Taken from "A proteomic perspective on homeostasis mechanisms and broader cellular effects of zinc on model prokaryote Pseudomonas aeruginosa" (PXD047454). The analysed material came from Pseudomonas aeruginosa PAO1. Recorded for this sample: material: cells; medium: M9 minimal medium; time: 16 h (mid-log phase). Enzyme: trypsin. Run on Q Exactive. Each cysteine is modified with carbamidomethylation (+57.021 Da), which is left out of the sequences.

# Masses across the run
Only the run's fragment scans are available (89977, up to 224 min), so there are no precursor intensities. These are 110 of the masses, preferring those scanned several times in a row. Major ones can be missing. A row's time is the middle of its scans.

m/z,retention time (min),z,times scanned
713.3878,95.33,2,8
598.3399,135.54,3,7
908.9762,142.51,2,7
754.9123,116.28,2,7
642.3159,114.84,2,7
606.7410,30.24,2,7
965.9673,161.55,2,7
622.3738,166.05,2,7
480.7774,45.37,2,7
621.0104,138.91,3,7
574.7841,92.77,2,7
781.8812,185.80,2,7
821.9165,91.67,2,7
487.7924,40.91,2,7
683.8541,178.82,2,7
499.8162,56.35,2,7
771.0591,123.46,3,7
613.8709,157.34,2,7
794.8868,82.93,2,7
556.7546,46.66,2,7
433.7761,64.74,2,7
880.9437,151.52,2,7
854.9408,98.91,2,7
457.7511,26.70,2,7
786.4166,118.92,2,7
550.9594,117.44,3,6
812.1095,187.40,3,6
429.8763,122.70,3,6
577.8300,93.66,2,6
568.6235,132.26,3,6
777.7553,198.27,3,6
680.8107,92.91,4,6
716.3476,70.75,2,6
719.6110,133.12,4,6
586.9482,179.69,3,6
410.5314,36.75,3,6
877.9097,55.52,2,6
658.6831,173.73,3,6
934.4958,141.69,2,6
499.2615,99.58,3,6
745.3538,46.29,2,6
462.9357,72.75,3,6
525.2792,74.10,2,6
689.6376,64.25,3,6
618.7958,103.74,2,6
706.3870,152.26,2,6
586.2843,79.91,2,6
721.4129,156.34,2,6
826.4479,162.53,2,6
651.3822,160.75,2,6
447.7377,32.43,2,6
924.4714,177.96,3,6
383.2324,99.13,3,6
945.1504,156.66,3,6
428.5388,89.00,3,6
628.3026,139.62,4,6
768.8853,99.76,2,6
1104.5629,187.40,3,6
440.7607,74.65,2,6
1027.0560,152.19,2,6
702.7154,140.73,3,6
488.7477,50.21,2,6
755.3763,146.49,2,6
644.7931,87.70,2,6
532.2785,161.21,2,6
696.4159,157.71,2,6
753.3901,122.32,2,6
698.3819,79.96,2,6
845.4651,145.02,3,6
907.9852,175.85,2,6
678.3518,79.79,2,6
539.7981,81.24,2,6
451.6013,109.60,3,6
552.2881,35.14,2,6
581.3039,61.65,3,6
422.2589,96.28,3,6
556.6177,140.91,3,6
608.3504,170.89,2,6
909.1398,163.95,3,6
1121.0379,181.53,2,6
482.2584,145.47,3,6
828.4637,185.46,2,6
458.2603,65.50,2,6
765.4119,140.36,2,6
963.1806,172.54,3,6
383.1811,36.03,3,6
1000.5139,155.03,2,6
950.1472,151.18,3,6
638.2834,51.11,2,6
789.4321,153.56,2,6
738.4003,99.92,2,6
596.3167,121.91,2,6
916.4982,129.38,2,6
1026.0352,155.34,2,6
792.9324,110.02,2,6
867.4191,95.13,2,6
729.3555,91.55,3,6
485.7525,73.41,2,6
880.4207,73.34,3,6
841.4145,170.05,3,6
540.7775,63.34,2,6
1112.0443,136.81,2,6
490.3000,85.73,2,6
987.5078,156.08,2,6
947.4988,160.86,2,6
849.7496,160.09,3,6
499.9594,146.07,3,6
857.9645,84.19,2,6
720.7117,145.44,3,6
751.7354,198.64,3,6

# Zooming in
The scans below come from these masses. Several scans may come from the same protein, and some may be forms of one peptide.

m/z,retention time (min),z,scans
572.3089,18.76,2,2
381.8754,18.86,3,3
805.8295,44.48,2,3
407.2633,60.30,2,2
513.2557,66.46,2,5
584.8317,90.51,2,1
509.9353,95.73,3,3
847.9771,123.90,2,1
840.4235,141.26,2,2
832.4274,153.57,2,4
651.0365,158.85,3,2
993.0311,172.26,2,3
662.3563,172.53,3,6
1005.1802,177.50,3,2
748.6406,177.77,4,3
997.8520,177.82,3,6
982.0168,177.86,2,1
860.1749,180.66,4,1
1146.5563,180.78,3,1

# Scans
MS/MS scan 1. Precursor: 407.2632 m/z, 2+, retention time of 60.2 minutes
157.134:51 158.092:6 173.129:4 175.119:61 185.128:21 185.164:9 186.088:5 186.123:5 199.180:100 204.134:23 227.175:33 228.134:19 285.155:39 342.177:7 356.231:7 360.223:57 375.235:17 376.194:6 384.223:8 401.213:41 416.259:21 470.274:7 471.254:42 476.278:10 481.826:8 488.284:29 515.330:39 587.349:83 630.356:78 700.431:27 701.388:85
Suggested sequence: LLVQGVGK
Probability correct: 0.99
Could also be: none found
Fragment assignments: 199.18 = a2, 587.35 = y6, 360.22 = y4, 471.25 = y5-NH3, 285.16 = int(VQG), 227.18 = b2, 488.28 = y5, 700.43 = y7, 204.13 = y2, 228.13 = int(VQ), 384.22 = int(VQGV), 342.18 = int(QGVG), 158.09 = int(QG-CO), 186.09 = int(QG), 186.12 = y2-H2O

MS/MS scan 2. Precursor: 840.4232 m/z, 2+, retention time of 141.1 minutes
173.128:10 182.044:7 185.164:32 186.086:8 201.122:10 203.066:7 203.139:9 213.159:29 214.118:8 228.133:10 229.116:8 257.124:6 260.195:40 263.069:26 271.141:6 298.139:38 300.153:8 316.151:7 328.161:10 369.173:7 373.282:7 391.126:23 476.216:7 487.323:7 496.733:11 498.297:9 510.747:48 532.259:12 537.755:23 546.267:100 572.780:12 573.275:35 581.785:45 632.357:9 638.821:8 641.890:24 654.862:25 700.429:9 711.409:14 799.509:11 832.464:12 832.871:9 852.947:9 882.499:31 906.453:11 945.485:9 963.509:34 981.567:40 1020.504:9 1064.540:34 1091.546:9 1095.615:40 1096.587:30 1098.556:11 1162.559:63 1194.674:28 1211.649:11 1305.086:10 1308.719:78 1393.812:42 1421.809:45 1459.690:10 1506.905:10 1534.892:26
Suggested sequence: VM[Oxidation]RPSATFNAAIDSLA
Probability correct: 0.90
Could also be: none found
Fragment assignments: 546.27 = b10^2, 1162.56 = b11, 510.75 = b9^2, 581.79 = b11^2, 298.14 = int(IDS-H2O), 573.28 = b11-NH3^2, 537.76 = b10-NH3^2, 572.78 = b11-H2O^2, 1211.65 = b12-CH4SO, 906.45 = b8, 1459.69 = b14-H2O, 1091.55 = b10, 1020.50 = b9, 203.14 = y2, 300.15 = int(AID), 316.15 = int(IDS), 257.12 = int(NAA)
Looks chimeric with: VLADDRLVVGGVNLIK [z=2] - 213.16 = b2, 260.20 = y2, 373.28 = y3, 487.32 = y4, 700.43 = y7, 882.50 = b8, 981.57 = b9, 1095.62 = b11, 1194.67 = b12, 1308.72 = b13, 1421.81 = b14, 1534.89 = b15

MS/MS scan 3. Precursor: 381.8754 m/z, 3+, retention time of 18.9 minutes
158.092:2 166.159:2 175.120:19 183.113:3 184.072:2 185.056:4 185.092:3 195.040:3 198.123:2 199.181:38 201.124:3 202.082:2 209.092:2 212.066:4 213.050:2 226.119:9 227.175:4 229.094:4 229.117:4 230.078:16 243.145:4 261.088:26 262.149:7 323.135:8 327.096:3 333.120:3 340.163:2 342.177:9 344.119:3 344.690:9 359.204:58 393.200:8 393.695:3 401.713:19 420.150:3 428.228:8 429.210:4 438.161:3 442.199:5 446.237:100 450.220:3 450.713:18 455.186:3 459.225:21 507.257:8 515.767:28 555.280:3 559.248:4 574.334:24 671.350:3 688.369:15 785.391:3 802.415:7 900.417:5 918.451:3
Suggested sequence: LLDNNKSPSR
Probability correct: 0.99
Could also be: none found
Fragment assignments: 446.24 = y4, 359.20 = y3, 199.18 = a2, 515.77 = y9^2, 574.33 = y5, 459.23 = y8^2, 175.12 = y1, 401.71 = y7^2, 450.71 = y8-NH3^2, 230.08 = int(DN), 688.37 = y6, 342.18 = y3-NH3, 344.69 = y6^2, 393.20 = y7-NH3^2, 428.23 = y4-H2O, 507.26 = y9-NH3^2, 802.42 = y7, 262.15 = y2, 900.42 = y8-NH3, 429.21 = y4-NH3, 229.12 = int(LD), 227.18 = b2, 243.15 = int(NK), 229.09 = int(NN), 185.09 = int(SP), 671.35 = y6-NH3, 785.39 = y7-NH3, 344.12 = int(DNN), 450.22 = y8-H2O^2, 201.12 = int(LD-CO), 202.08 = int(DN-CO), 158.09 = y1-NH3

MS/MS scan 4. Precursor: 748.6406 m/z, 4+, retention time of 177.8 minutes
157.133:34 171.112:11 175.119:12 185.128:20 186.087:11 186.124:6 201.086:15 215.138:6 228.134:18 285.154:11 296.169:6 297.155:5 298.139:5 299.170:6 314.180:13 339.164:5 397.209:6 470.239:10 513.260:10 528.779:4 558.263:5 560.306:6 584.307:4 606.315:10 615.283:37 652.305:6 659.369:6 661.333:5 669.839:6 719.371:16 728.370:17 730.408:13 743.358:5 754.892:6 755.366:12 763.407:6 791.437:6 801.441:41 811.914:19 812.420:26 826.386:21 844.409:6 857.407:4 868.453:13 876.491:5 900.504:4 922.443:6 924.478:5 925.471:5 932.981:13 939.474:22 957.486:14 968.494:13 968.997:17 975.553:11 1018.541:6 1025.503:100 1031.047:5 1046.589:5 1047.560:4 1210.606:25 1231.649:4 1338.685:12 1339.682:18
Suggested sequence: ALTEQEATIVAELNAVQGKPAEIGGYYR
Probability correct: 0.99
Could also be: none found
Fragment assignments: 1025.50 = y9, 615.28 = y5, 157.13 = a2, 812.42 = y15^2 13C, 1210.61 = y11, 939.47 = b9-H2O, 826.39 = b8-H2O, 185.13 = b2, 811.91 = y15^2, 1339.68 = y12 13C, 228.13 = int(LN), 969.00 = y18^2 13C, 728.37 = y6, 719.37 = y13^2, 201.09 = int(EA), 957.49 = b9, 868.45 = y16^2, 314.18 = int(QGK), 968.49 = y18^2, 932.98 = y17^2, 175.12 = y1, 1338.69 = y12, 171.11 = int(VA), 285.15 = int(NAV), 186.09 = int(NA), 513.26 = y9^2, 754.89 = y14^2, 299.17 = int(LNA), 215.14 = int(LT), 669.84 = y12^2, 844.41 = b8, 397.21 = b4-H2O, 186.12 = int(GK), 558.26 = y4, 924.48 = y17-NH3^2, 743.36 = b7, 661.33 = y12-NH3^2, 298.14 = int(PAE), 857.41 = y7

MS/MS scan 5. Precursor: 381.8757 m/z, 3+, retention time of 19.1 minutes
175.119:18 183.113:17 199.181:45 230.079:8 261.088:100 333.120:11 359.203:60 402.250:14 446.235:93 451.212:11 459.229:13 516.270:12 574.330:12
The same precursor as scan 3 and at about the same time. Shared peaks include that scan's y1, y3, y4, y5 and y8^2.
Suggested sequence: LLDNNKSPSR
Probability correct: 0.99
Could also be: none found
Fragment assignments: 446.24 = y4, 359.20 = y3, 199.18 = a2, 175.12 = y1, 459.23 = y8^2, 574.33 = y5, 230.08 = int(DN)

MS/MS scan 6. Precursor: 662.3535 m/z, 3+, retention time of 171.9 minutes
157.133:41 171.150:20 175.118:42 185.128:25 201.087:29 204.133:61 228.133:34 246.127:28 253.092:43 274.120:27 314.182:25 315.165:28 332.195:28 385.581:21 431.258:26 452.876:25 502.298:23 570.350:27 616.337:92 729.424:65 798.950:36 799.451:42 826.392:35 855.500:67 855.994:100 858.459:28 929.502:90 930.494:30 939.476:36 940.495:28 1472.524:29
Suggested sequence: ALTEQEATIVAELNAVQGK
Probability correct: 0.99
Could also be: none found
Fragment assignments: 616.34 = y6, 929.50 = y9, 729.42 = y7, 204.13 = y2, 157.13 = a2, 939.48 = b9-H2O, 826.39 = b8-H2O, 228.13 = int(LN), 201.09 = int(EA), 332.20 = y3, 315.17 = y3-NH3, 858.46 = y8, 431.26 = y4, 185.13 = b2, 314.18 = y3-H2O, 502.30 = y5

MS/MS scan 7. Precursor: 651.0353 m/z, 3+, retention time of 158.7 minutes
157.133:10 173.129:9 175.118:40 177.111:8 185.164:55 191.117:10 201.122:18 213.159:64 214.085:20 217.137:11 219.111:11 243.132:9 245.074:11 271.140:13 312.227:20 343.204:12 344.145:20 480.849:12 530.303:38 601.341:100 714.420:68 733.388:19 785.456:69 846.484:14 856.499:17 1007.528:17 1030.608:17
Suggested sequence: LVVIGQELDQAAIANQLR
Probability correct: 0.90
Could also be: none found
Fragment assignments: 601.34 = y5, 785.46 = y7, 714.42 = y6, 213.16 = b2, 185.16 = a2, 175.12 = y1, 530.30 = y4, 312.23 = b3, 856.50 = y8, 271.14 = int(QAA), 243.13 = int(EL)

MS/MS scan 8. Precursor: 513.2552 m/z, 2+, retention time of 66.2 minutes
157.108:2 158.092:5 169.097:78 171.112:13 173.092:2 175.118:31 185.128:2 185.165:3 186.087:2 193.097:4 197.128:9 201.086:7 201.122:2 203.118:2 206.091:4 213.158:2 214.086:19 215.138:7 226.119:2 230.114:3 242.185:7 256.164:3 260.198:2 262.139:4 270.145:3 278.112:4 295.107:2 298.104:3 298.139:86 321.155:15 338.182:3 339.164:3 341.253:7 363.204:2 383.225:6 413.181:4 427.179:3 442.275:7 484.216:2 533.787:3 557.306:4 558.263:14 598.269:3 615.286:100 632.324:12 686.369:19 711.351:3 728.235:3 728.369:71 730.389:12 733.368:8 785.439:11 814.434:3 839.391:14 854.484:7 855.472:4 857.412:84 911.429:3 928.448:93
Compared with scan 4, this peptide measures about 1966.04 Da lighter. The peaks in common include scan 4's y1, y4, y5, y6 and y7.
Suggested sequence: PAEIGGYYR
Probability correct: 0.99
Could also be: none found
Fragment assignments: 615.29 = y5, 928.45 = y8, 298.14 = b3, 857.41 = y7, 169.10 = b2, 728.37 = y6, 175.12 = y1, 321.16 = y2-NH3, 558.26 = y4, 171.11 = int(IG), 201.09 = int(AE), 158.09 = y1-NH3, 278.11 = int(GGY), 911.43 = y8-NH3, 338.18 = y2, 270.15 = a3, 484.22 = y3-NH3, 173.09 = int(AE-CO), 157.11 = y1-H2O

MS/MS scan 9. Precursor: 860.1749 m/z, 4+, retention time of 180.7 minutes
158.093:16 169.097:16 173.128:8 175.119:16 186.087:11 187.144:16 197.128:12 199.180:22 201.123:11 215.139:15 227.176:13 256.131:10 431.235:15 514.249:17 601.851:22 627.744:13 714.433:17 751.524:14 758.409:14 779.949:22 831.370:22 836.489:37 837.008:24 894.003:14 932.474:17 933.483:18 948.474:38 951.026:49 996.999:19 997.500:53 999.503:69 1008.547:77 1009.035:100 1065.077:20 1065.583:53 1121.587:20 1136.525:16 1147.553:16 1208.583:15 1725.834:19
Suggested sequence: NACTVDAVITVVDSPAVAAGTFAAHPEQVDQQR
Probability correct: 0.90
Could also be: none found
Fragment assignments: 999.50 = y8, 948.47 = y18^2, 831.37 = b8, 997.00 = y19^2, 1725.83 = y16, 158.09 = a2, 1147.55 = y22^2, 1136.53 = y9, 175.12 = y1, 431.24 = y3, 186.09 = b2, 256.13 = int(SPA)

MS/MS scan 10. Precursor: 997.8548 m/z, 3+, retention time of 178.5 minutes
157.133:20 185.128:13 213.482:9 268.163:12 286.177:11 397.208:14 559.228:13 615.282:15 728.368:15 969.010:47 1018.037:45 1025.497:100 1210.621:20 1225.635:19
The same neutral mass as scan 4, at another charge. The peaks in common include that scan's b2, y5, y6, y9 and y11.
Suggested sequence: ALTEQEATIVAELNAVQGKPAEIGGYYR
Probability correct: 0.90
Could also be: none found
Fragment assignments: 1025.50 = y9, 1018.04 = y19^2, 1210.62 = y11, 157.13 = a2, 615.28 = y5, 728.37 = y6, 397.21 = b4-H2O, 185.13 = b2, 268.16 = b3-H2O, 286.18 = b3

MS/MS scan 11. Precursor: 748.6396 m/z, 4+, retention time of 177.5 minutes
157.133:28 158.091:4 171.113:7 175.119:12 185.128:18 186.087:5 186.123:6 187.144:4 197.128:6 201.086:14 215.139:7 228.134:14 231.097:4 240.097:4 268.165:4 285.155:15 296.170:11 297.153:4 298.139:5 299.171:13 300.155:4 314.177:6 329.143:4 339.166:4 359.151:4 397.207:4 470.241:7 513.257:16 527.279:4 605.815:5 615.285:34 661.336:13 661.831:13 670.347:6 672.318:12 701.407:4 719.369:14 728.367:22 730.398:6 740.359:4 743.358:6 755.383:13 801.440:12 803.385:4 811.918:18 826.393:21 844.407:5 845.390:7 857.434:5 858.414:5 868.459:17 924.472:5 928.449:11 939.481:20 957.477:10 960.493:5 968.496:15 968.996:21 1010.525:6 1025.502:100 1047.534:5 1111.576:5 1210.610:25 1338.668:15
Same precursor as scan 4 and at about the same time. Shared peaks include that scan's y9, y9^2, y11, y12, y13^2, y15^2, y16^2 and y18^2.
Suggested sequence: ALTEQEATIVAELNAVQGKPAEIGGYYR
Probability correct: 0.99
Could also be: none found
Fragment assignments: 1025.50 = y9, 615.29 = y5, 157.13 = a2, 1210.61 = y11, 728.37 = y6, 826.39 = b8-H2O, 969.00 = y18^2 13C, 939.48 = b9-H2O, 811.92 = y15^2, 185.13 = b2, 868.46 = y16^2, 513.26 = y9^2, 968.50 = y18^2, 285.16 = int(NAV), 1338.67 = y12, 228.13 = int(LN), 719.37 = y13^2, 201.09 = int(EA), 299.17 = int(LNA), 661.34 = y12-NH3^2, 672.32 = b6, 175.12 = y1, 928.45 = y8, 957.48 = b9, 215.14 = int(LT), 171.11 = int(VA), 743.36 = b7, 186.12 = int(GK), 197.13 = int(LT-H2O), 844.41 = b8, 924.47 = y17-NH3^2, 186.09 = int(NA), 605.82 = y11^2, 298.14 = int(PAE), 187.14 = int(LT-CO), 300.16 = int(VAE), 397.21 = b4-H2O, 329.14 = int(QEA), 268.17 = b3-H2O, 158.09 = y1-NH3, 231.10 = int(TE)

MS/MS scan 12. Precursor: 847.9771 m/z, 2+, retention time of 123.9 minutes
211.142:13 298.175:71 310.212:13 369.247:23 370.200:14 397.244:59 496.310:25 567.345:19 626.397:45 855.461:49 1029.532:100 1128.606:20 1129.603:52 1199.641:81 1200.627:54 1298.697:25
Suggested sequence: SPLVVAVSSGGDAPVLAR
Probability correct: 0.90
Could also be: none found
Fragment assignments: 1029.53 = y11, 1199.64 = y13, 298.18 = b3, 397.24 = b4, 855.46 = y9, 626.40 = y6, 496.31 = b5, 1298.70 = y14, 369.25 = a4, 1128.61 = y12, 567.35 = b6, 310.21 = int(PLV), 211.14 = int(PL)

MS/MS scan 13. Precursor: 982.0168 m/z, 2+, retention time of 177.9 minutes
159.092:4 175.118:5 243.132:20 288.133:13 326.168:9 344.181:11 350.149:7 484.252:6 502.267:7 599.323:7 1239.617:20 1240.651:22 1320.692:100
Suggested sequence: LETWIPSTYGQLAGLASR
Probability correct: 0.60
Could also be: none found
Fragment assignments: 1320.69 = y13, 243.13 = b2, 288.13 = int(TW), 344.18 = b3, 326.17 = b3-H2O, 484.25 = int(WIPS), 175.12 = y1, 159.09 = W immonium

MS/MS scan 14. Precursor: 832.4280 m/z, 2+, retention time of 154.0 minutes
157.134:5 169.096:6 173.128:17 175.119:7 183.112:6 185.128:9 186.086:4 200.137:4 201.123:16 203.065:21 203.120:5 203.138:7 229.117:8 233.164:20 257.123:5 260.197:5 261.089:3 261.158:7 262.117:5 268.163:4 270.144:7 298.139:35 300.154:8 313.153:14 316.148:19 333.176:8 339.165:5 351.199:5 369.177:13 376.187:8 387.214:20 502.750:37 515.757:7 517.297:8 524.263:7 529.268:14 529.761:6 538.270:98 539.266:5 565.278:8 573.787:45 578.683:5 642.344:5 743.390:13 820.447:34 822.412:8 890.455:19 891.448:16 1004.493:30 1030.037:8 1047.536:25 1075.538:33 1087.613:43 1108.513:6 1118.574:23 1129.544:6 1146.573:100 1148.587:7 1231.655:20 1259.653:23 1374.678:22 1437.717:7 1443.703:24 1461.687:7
Relative to scan 2, this peptide measures about 15.99 Da lighter. The peaks in common include that scan's y2. Moved by the same mass, divided by the ion's charge: that scan's b8 to 890.46, b9 to 1004.49, b9^2 to 502.75, b10 to 1075.54, b10^2 to 538.27.
Suggested sequence: VMRPSATFNAAIDSLA
Probability correct: 0.99
Could also be: none found
Fragment assignments: 1146.57 = b11, 538.27 = b10^2, 573.79 = b11^2, 502.75 = b9^2, 298.14 = int(IDS-H2O), 1075.54 = b10, 1004.49 = b9, 1047.54 = a10, 1443.70 = b14-H2O, 1118.57 = a11, 1259.65 = b12, 1374.68 = b13, 203.07 = int(DS), 1231.66 = a12, 387.21 = b3, 890.46 = b8, 316.15 = int(IDS), 173.13 = int(SL-CO), 201.12 = int(SL), 529.27 = b10-H2O^2, 743.39 = b7, 185.13 = y2-H2O, 229.12 = int(ID), 300.15 = int(AID), 565.28 = b11-NH3^2, 1461.69 = b14, 203.14 = y2, 1129.54 = b11-NH3, 529.76 = b10-NH3^2, 183.11 = int(SL-H2O), 642.34 = b6, 262.12 = int(FN), 203.12 = a2, 257.12 = int(NAA), 186.09 = int(NA)
Looks chimeric with: IFDSNPAVGFVALGEK [z=2] - 261.16 = b2, 333.18 = y3, 376.19 = b3, 517.30 = y5, 1087.61 = y11

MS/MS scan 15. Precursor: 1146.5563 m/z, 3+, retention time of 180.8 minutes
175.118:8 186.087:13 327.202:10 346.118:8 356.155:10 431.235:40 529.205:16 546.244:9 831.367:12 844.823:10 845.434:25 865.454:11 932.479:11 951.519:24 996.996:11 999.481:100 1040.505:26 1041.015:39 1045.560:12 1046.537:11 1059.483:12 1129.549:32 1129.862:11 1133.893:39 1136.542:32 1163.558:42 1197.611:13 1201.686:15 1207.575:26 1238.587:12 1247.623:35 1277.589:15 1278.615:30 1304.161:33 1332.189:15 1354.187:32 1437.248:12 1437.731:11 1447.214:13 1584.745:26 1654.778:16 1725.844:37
The same neutral mass as scan 9, in a different charge state and at about the same time. The peaks in common include that scan's b2, b8, y1, y3, y8, y9, y16 and y19^2.
Suggested sequence: NACTVDAVITVVDSPAVAAGTFAAHPEQVDQQR
Probability correct: 0.90
Could also be: none found
Fragment assignments: 999.48 = y8, 431.24 = y3, 1041.02 = y20^2 13C, 1725.84 = y16, 1247.62 = y24^2, 1304.16 = y25^2, 1136.54 = y9, 1278.62 = y11, 1207.58 = y10, 1040.51 = y20^2, 529.21 = b5-NH3, 1654.78 = y15, 186.09 = b2, 831.37 = b8, 997.00 = y19^2, 346.12 = b3, 175.12 = y1

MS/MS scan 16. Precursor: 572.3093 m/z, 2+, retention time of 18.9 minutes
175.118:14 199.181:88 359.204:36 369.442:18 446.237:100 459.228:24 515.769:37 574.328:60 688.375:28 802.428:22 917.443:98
The same neutral mass as scan 3, in a different charge state and at about the same time. Shared peaks include that scan's y1, y3, y4, y5, y6, y7, y8^2 and y9^2.
Suggested sequence: LLDNNKSPSR
Probability correct: 0.99
Could also be: none found
Fragment assignments: 446.24 = y4, 917.44 = y8, 199.18 = a2, 574.33 = y5, 515.77 = y9^2, 359.20 = y3, 688.38 = y6, 459.23 = y8^2, 802.43 = y7, 175.12 = y1

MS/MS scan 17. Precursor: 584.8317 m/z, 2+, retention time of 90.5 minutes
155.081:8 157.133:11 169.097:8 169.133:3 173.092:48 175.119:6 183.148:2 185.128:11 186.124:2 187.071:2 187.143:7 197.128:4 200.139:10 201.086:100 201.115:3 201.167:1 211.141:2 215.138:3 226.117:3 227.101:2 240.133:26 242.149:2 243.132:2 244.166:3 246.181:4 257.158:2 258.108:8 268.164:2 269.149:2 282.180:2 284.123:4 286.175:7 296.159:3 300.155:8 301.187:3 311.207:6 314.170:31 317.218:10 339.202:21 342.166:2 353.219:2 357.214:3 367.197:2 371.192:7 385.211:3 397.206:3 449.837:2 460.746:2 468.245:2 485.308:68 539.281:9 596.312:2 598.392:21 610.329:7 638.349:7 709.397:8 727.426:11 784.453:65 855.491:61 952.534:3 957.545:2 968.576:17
Suggested sequence: AEIAGELPAAVK
Probability correct: 0.99
Could also be: none found
Fragment assignments: 201.09 = b2, 485.31 = y5, 784.45 = y8, 855.49 = y9, 173.09 = a2, 314.17 = b3, 240.13 = int(PAA), 598.39 = y6, 339.20 = int(PAAV), 968.58 = y10, 727.43 = y7, 185.13 = int(IA), 157.13 = int(IA-CO), 317.22 = y3, 258.11 = int(AGE), 169.10 = int(PA), 300.16 = int(GEL), 286.18 = a3, 371.19 = int(EIAG), 246.18 = y2, 296.16 = b3-H2O, 357.21 = a4, 397.21 = int(GELP), 215.14 = int(EI-CO), 385.21 = b4, 353.22 = int(LPAA), 242.15 = int(IAG), 367.20 = b4-H2O, 282.18 = int(LPA), 243.13 = int(EI), 187.07 = int(GE)

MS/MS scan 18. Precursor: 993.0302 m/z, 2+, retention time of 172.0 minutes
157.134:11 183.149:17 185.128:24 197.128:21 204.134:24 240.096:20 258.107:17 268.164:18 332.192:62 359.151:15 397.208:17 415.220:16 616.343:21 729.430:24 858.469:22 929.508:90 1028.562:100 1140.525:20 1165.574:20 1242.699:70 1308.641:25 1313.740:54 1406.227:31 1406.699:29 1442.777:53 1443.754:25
Same neutral mass as scan 6, at another charge and at about the same time. The peaks in common include that scan's b2, y2, y3, y6, y7, y8 and y9.
Suggested sequence: ALTEQEATIVAELNAVQGK
Probability correct: 0.99
Could also be: none found
Fragment assignments: 1028.56 = y10, 929.51 = y9, 1242.70 = y12, 332.19 = y3, 1313.74 = y13, 1442.78 = y14, 204.13 = y2, 185.13 = b2, 729.43 = y7, 858.47 = y8, 616.34 = y6, 240.10 = int(EQ-H2O), 268.16 = b3-H2O, 397.21 = b4-H2O, 258.11 = int(EQ), 415.22 = b4, 157.13 = a2

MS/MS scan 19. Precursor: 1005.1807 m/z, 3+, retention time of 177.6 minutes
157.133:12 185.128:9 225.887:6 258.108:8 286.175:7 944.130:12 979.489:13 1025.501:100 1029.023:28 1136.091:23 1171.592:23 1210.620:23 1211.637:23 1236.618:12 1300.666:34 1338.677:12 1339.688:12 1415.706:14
Suggested sequence: ALTEQEATIVAELNAVQGKPAEIGGYYR with a sodium ion in place of a proton (+21.982 Da); the site is not settled
Probability correct: 0.40
Could also be: none found
Fragment assignments: 1025.50 = y9, 1029.02 = y19^2, 1210.62 = y11, 1136.09 = y21^2, 979.49 = y18^2, 1339.69 = y12 13C, 1338.68 = y12, 157.13 = a2, 185.13 = b2, 258.11 = int(EQ), 286.18 = b3

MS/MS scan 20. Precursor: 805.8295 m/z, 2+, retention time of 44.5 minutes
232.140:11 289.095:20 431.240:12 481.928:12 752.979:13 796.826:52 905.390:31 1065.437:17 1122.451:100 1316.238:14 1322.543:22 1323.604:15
Suggested sequence: QCSIGCSEEEAQGR
Probability correct: 0.90
Could also be: none found
Fragment assignments: 1122.45 = y10, 796.83 = prec-H2O^2, 905.39 = y8, 1322.54 = y12, 289.10 = b2, 1065.44 = y9, 431.24 = y4, 232.14 = y2

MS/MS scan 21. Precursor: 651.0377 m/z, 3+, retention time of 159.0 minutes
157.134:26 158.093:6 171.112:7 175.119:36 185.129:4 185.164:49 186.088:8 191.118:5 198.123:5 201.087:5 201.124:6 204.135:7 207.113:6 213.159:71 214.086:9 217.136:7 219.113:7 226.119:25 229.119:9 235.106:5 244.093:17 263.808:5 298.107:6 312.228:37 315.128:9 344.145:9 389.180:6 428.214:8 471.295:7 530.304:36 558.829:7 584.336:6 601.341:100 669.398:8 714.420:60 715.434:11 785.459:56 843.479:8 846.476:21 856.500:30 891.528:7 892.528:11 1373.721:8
Same precursor as scan 7 and at about the same time. Shared peaks include that scan's b2, b3, y1, y4, y5, y6, y7 and y8.
Suggested sequence: LVVIGQELDQAAIANQLR
Probability correct: 0.90
Could also be: none found
Fragment assignments: 601.34 = y5, 213.16 = b2, 714.42 = y6, 785.46 = y7, 185.16 = a2, 312.23 = b3, 530.30 = y4, 175.12 = y1, 856.50 = y8, 157.13 = int(AI-CO), 244.09 = int(DQ), 315.13 = int(GQE), 229.12 = int(LD), 428.21 = int(IGQE), 186.09 = int(GQ), 171.11 = int(IG), 201.12 = int(LD-CO), 158.09 = y1-NH3, 185.13 = int(AI)

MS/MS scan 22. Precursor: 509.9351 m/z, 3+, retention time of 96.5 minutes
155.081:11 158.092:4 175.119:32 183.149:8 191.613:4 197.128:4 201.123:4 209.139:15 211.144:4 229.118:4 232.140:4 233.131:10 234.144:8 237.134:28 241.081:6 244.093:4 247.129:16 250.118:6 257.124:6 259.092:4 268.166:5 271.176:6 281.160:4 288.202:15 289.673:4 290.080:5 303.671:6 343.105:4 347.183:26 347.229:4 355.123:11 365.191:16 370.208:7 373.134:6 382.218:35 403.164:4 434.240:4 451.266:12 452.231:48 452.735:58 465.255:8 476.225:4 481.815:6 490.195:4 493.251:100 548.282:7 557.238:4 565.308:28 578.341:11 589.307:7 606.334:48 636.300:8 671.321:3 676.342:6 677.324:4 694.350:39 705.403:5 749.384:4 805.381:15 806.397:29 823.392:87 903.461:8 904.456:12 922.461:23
Suggested sequence: HVQQLVEENYLR
Probability correct: 0.99
Could also be: none found
Fragment assignments: 493.25 = b4, 823.39 = y6, 606.33 = b5, 694.35 = y5, 175.12 = y1, 565.31 = y4, 237.13 = b2, 347.18 = b3-H2O, 922.46 = y7, 247.13 = b4^2, 365.19 = b3, 805.38 = y6-H2O, 209.14 = a2, 288.20 = y2, 451.27 = y3, 904.46 = y7-H2O, 578.34 = a5, 355.12 = int(EEN-H2O), 465.26 = a4, 370.21 = int(QQL), 548.28 = y4-NH3, 589.31 = b5-NH3, 257.12 = int(QQ), 241.08 = int(EE-H2O), 271.18 = y2-NH3, 676.34 = y5-H2O, 373.13 = int(EEN), 303.67 = b5^2, 705.40 = b6, 158.09 = y1-NH3, 229.12 = int(VE), 259.09 = int(EE), 476.23 = b4-NH3, 677.32 = y5-NH3, 244.09 = int(EN), 434.24 = y3-NH3, 201.12 = int(VE-CO)
Looks chimeric with: LPGICELSK [z=2] - 211.14 = b2, 234.14 = y2, 268.17 = b3, 347.23 = y3, 636.30 = y5, 749.38 = y6, 903.46 = y8

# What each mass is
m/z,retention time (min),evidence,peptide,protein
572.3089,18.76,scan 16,LLDNNKSPSR,idh
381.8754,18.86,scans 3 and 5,LLDNNKSPSR,idh
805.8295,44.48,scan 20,QCSIGCSEEEAQGR,cobW
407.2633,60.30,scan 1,LLVQGVGK,cobW
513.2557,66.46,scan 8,PAEIGGYYR,idh
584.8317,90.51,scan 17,AEIAGELPAAVK,cobW
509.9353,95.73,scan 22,HVQQLVEENYLR,idh
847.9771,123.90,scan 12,SPLVVAVSSGGDAPVLAR,cysG
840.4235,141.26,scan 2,VM[Oxidation]RPSATFNAAIDSLA,idh
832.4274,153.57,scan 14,VMRPSATFNAAIDSLA,idh
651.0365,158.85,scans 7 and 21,LVVIGQELDQAAIANQLR,cobW
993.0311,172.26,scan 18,ALTEQEATIVAELNAVQGK,idh
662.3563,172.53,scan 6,ALTEQEATIVAELNAVQGK,idh
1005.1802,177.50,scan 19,"ALTEQEATIVAELNAVQGKPAEIGGYYR, carrying a sodium ion in place of a proton (+21.982 Da) at an undetermined site (only a guess)","idh, if the peptide is right"
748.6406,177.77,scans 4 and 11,ALTEQEATIVAELNAVQGKPAEIGGYYR,idh
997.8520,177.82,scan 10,ALTEQEATIVAELNAVQGKPAEIGGYYR,idh
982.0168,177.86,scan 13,LETWIPSTYGQLAGLASR (uncertain),"cysG, if the peptide is right"
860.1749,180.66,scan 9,NACTVDAVITVVDSPAVAAGTFAAHPEQVDQQR,cobW
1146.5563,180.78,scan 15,NACTVDAVITVVDSPAVAAGTFAAHPEQVDQQR,cobW

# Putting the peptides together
- Scans 1, 7, 9, 15, 17, 20 and 21: 5 peptides of Zinc chaperone CobW (cobW, Q9HZQ2). These scans cover residues 80-93, 151-183, 227-238, 327-334 and 354-371 of its 375 residues.
- Scans 2, 3, 4, 5, 6, 8, 10, 11, 14, 16, 18 and 22: 6 peptides of Isocitrate dehydrogenase [NADP] (idh, Q9I0L4). These scans cover residues 589-600, 640-649, 690-717 and 726-741 of its 741 residues. Scan 19 may belong here too.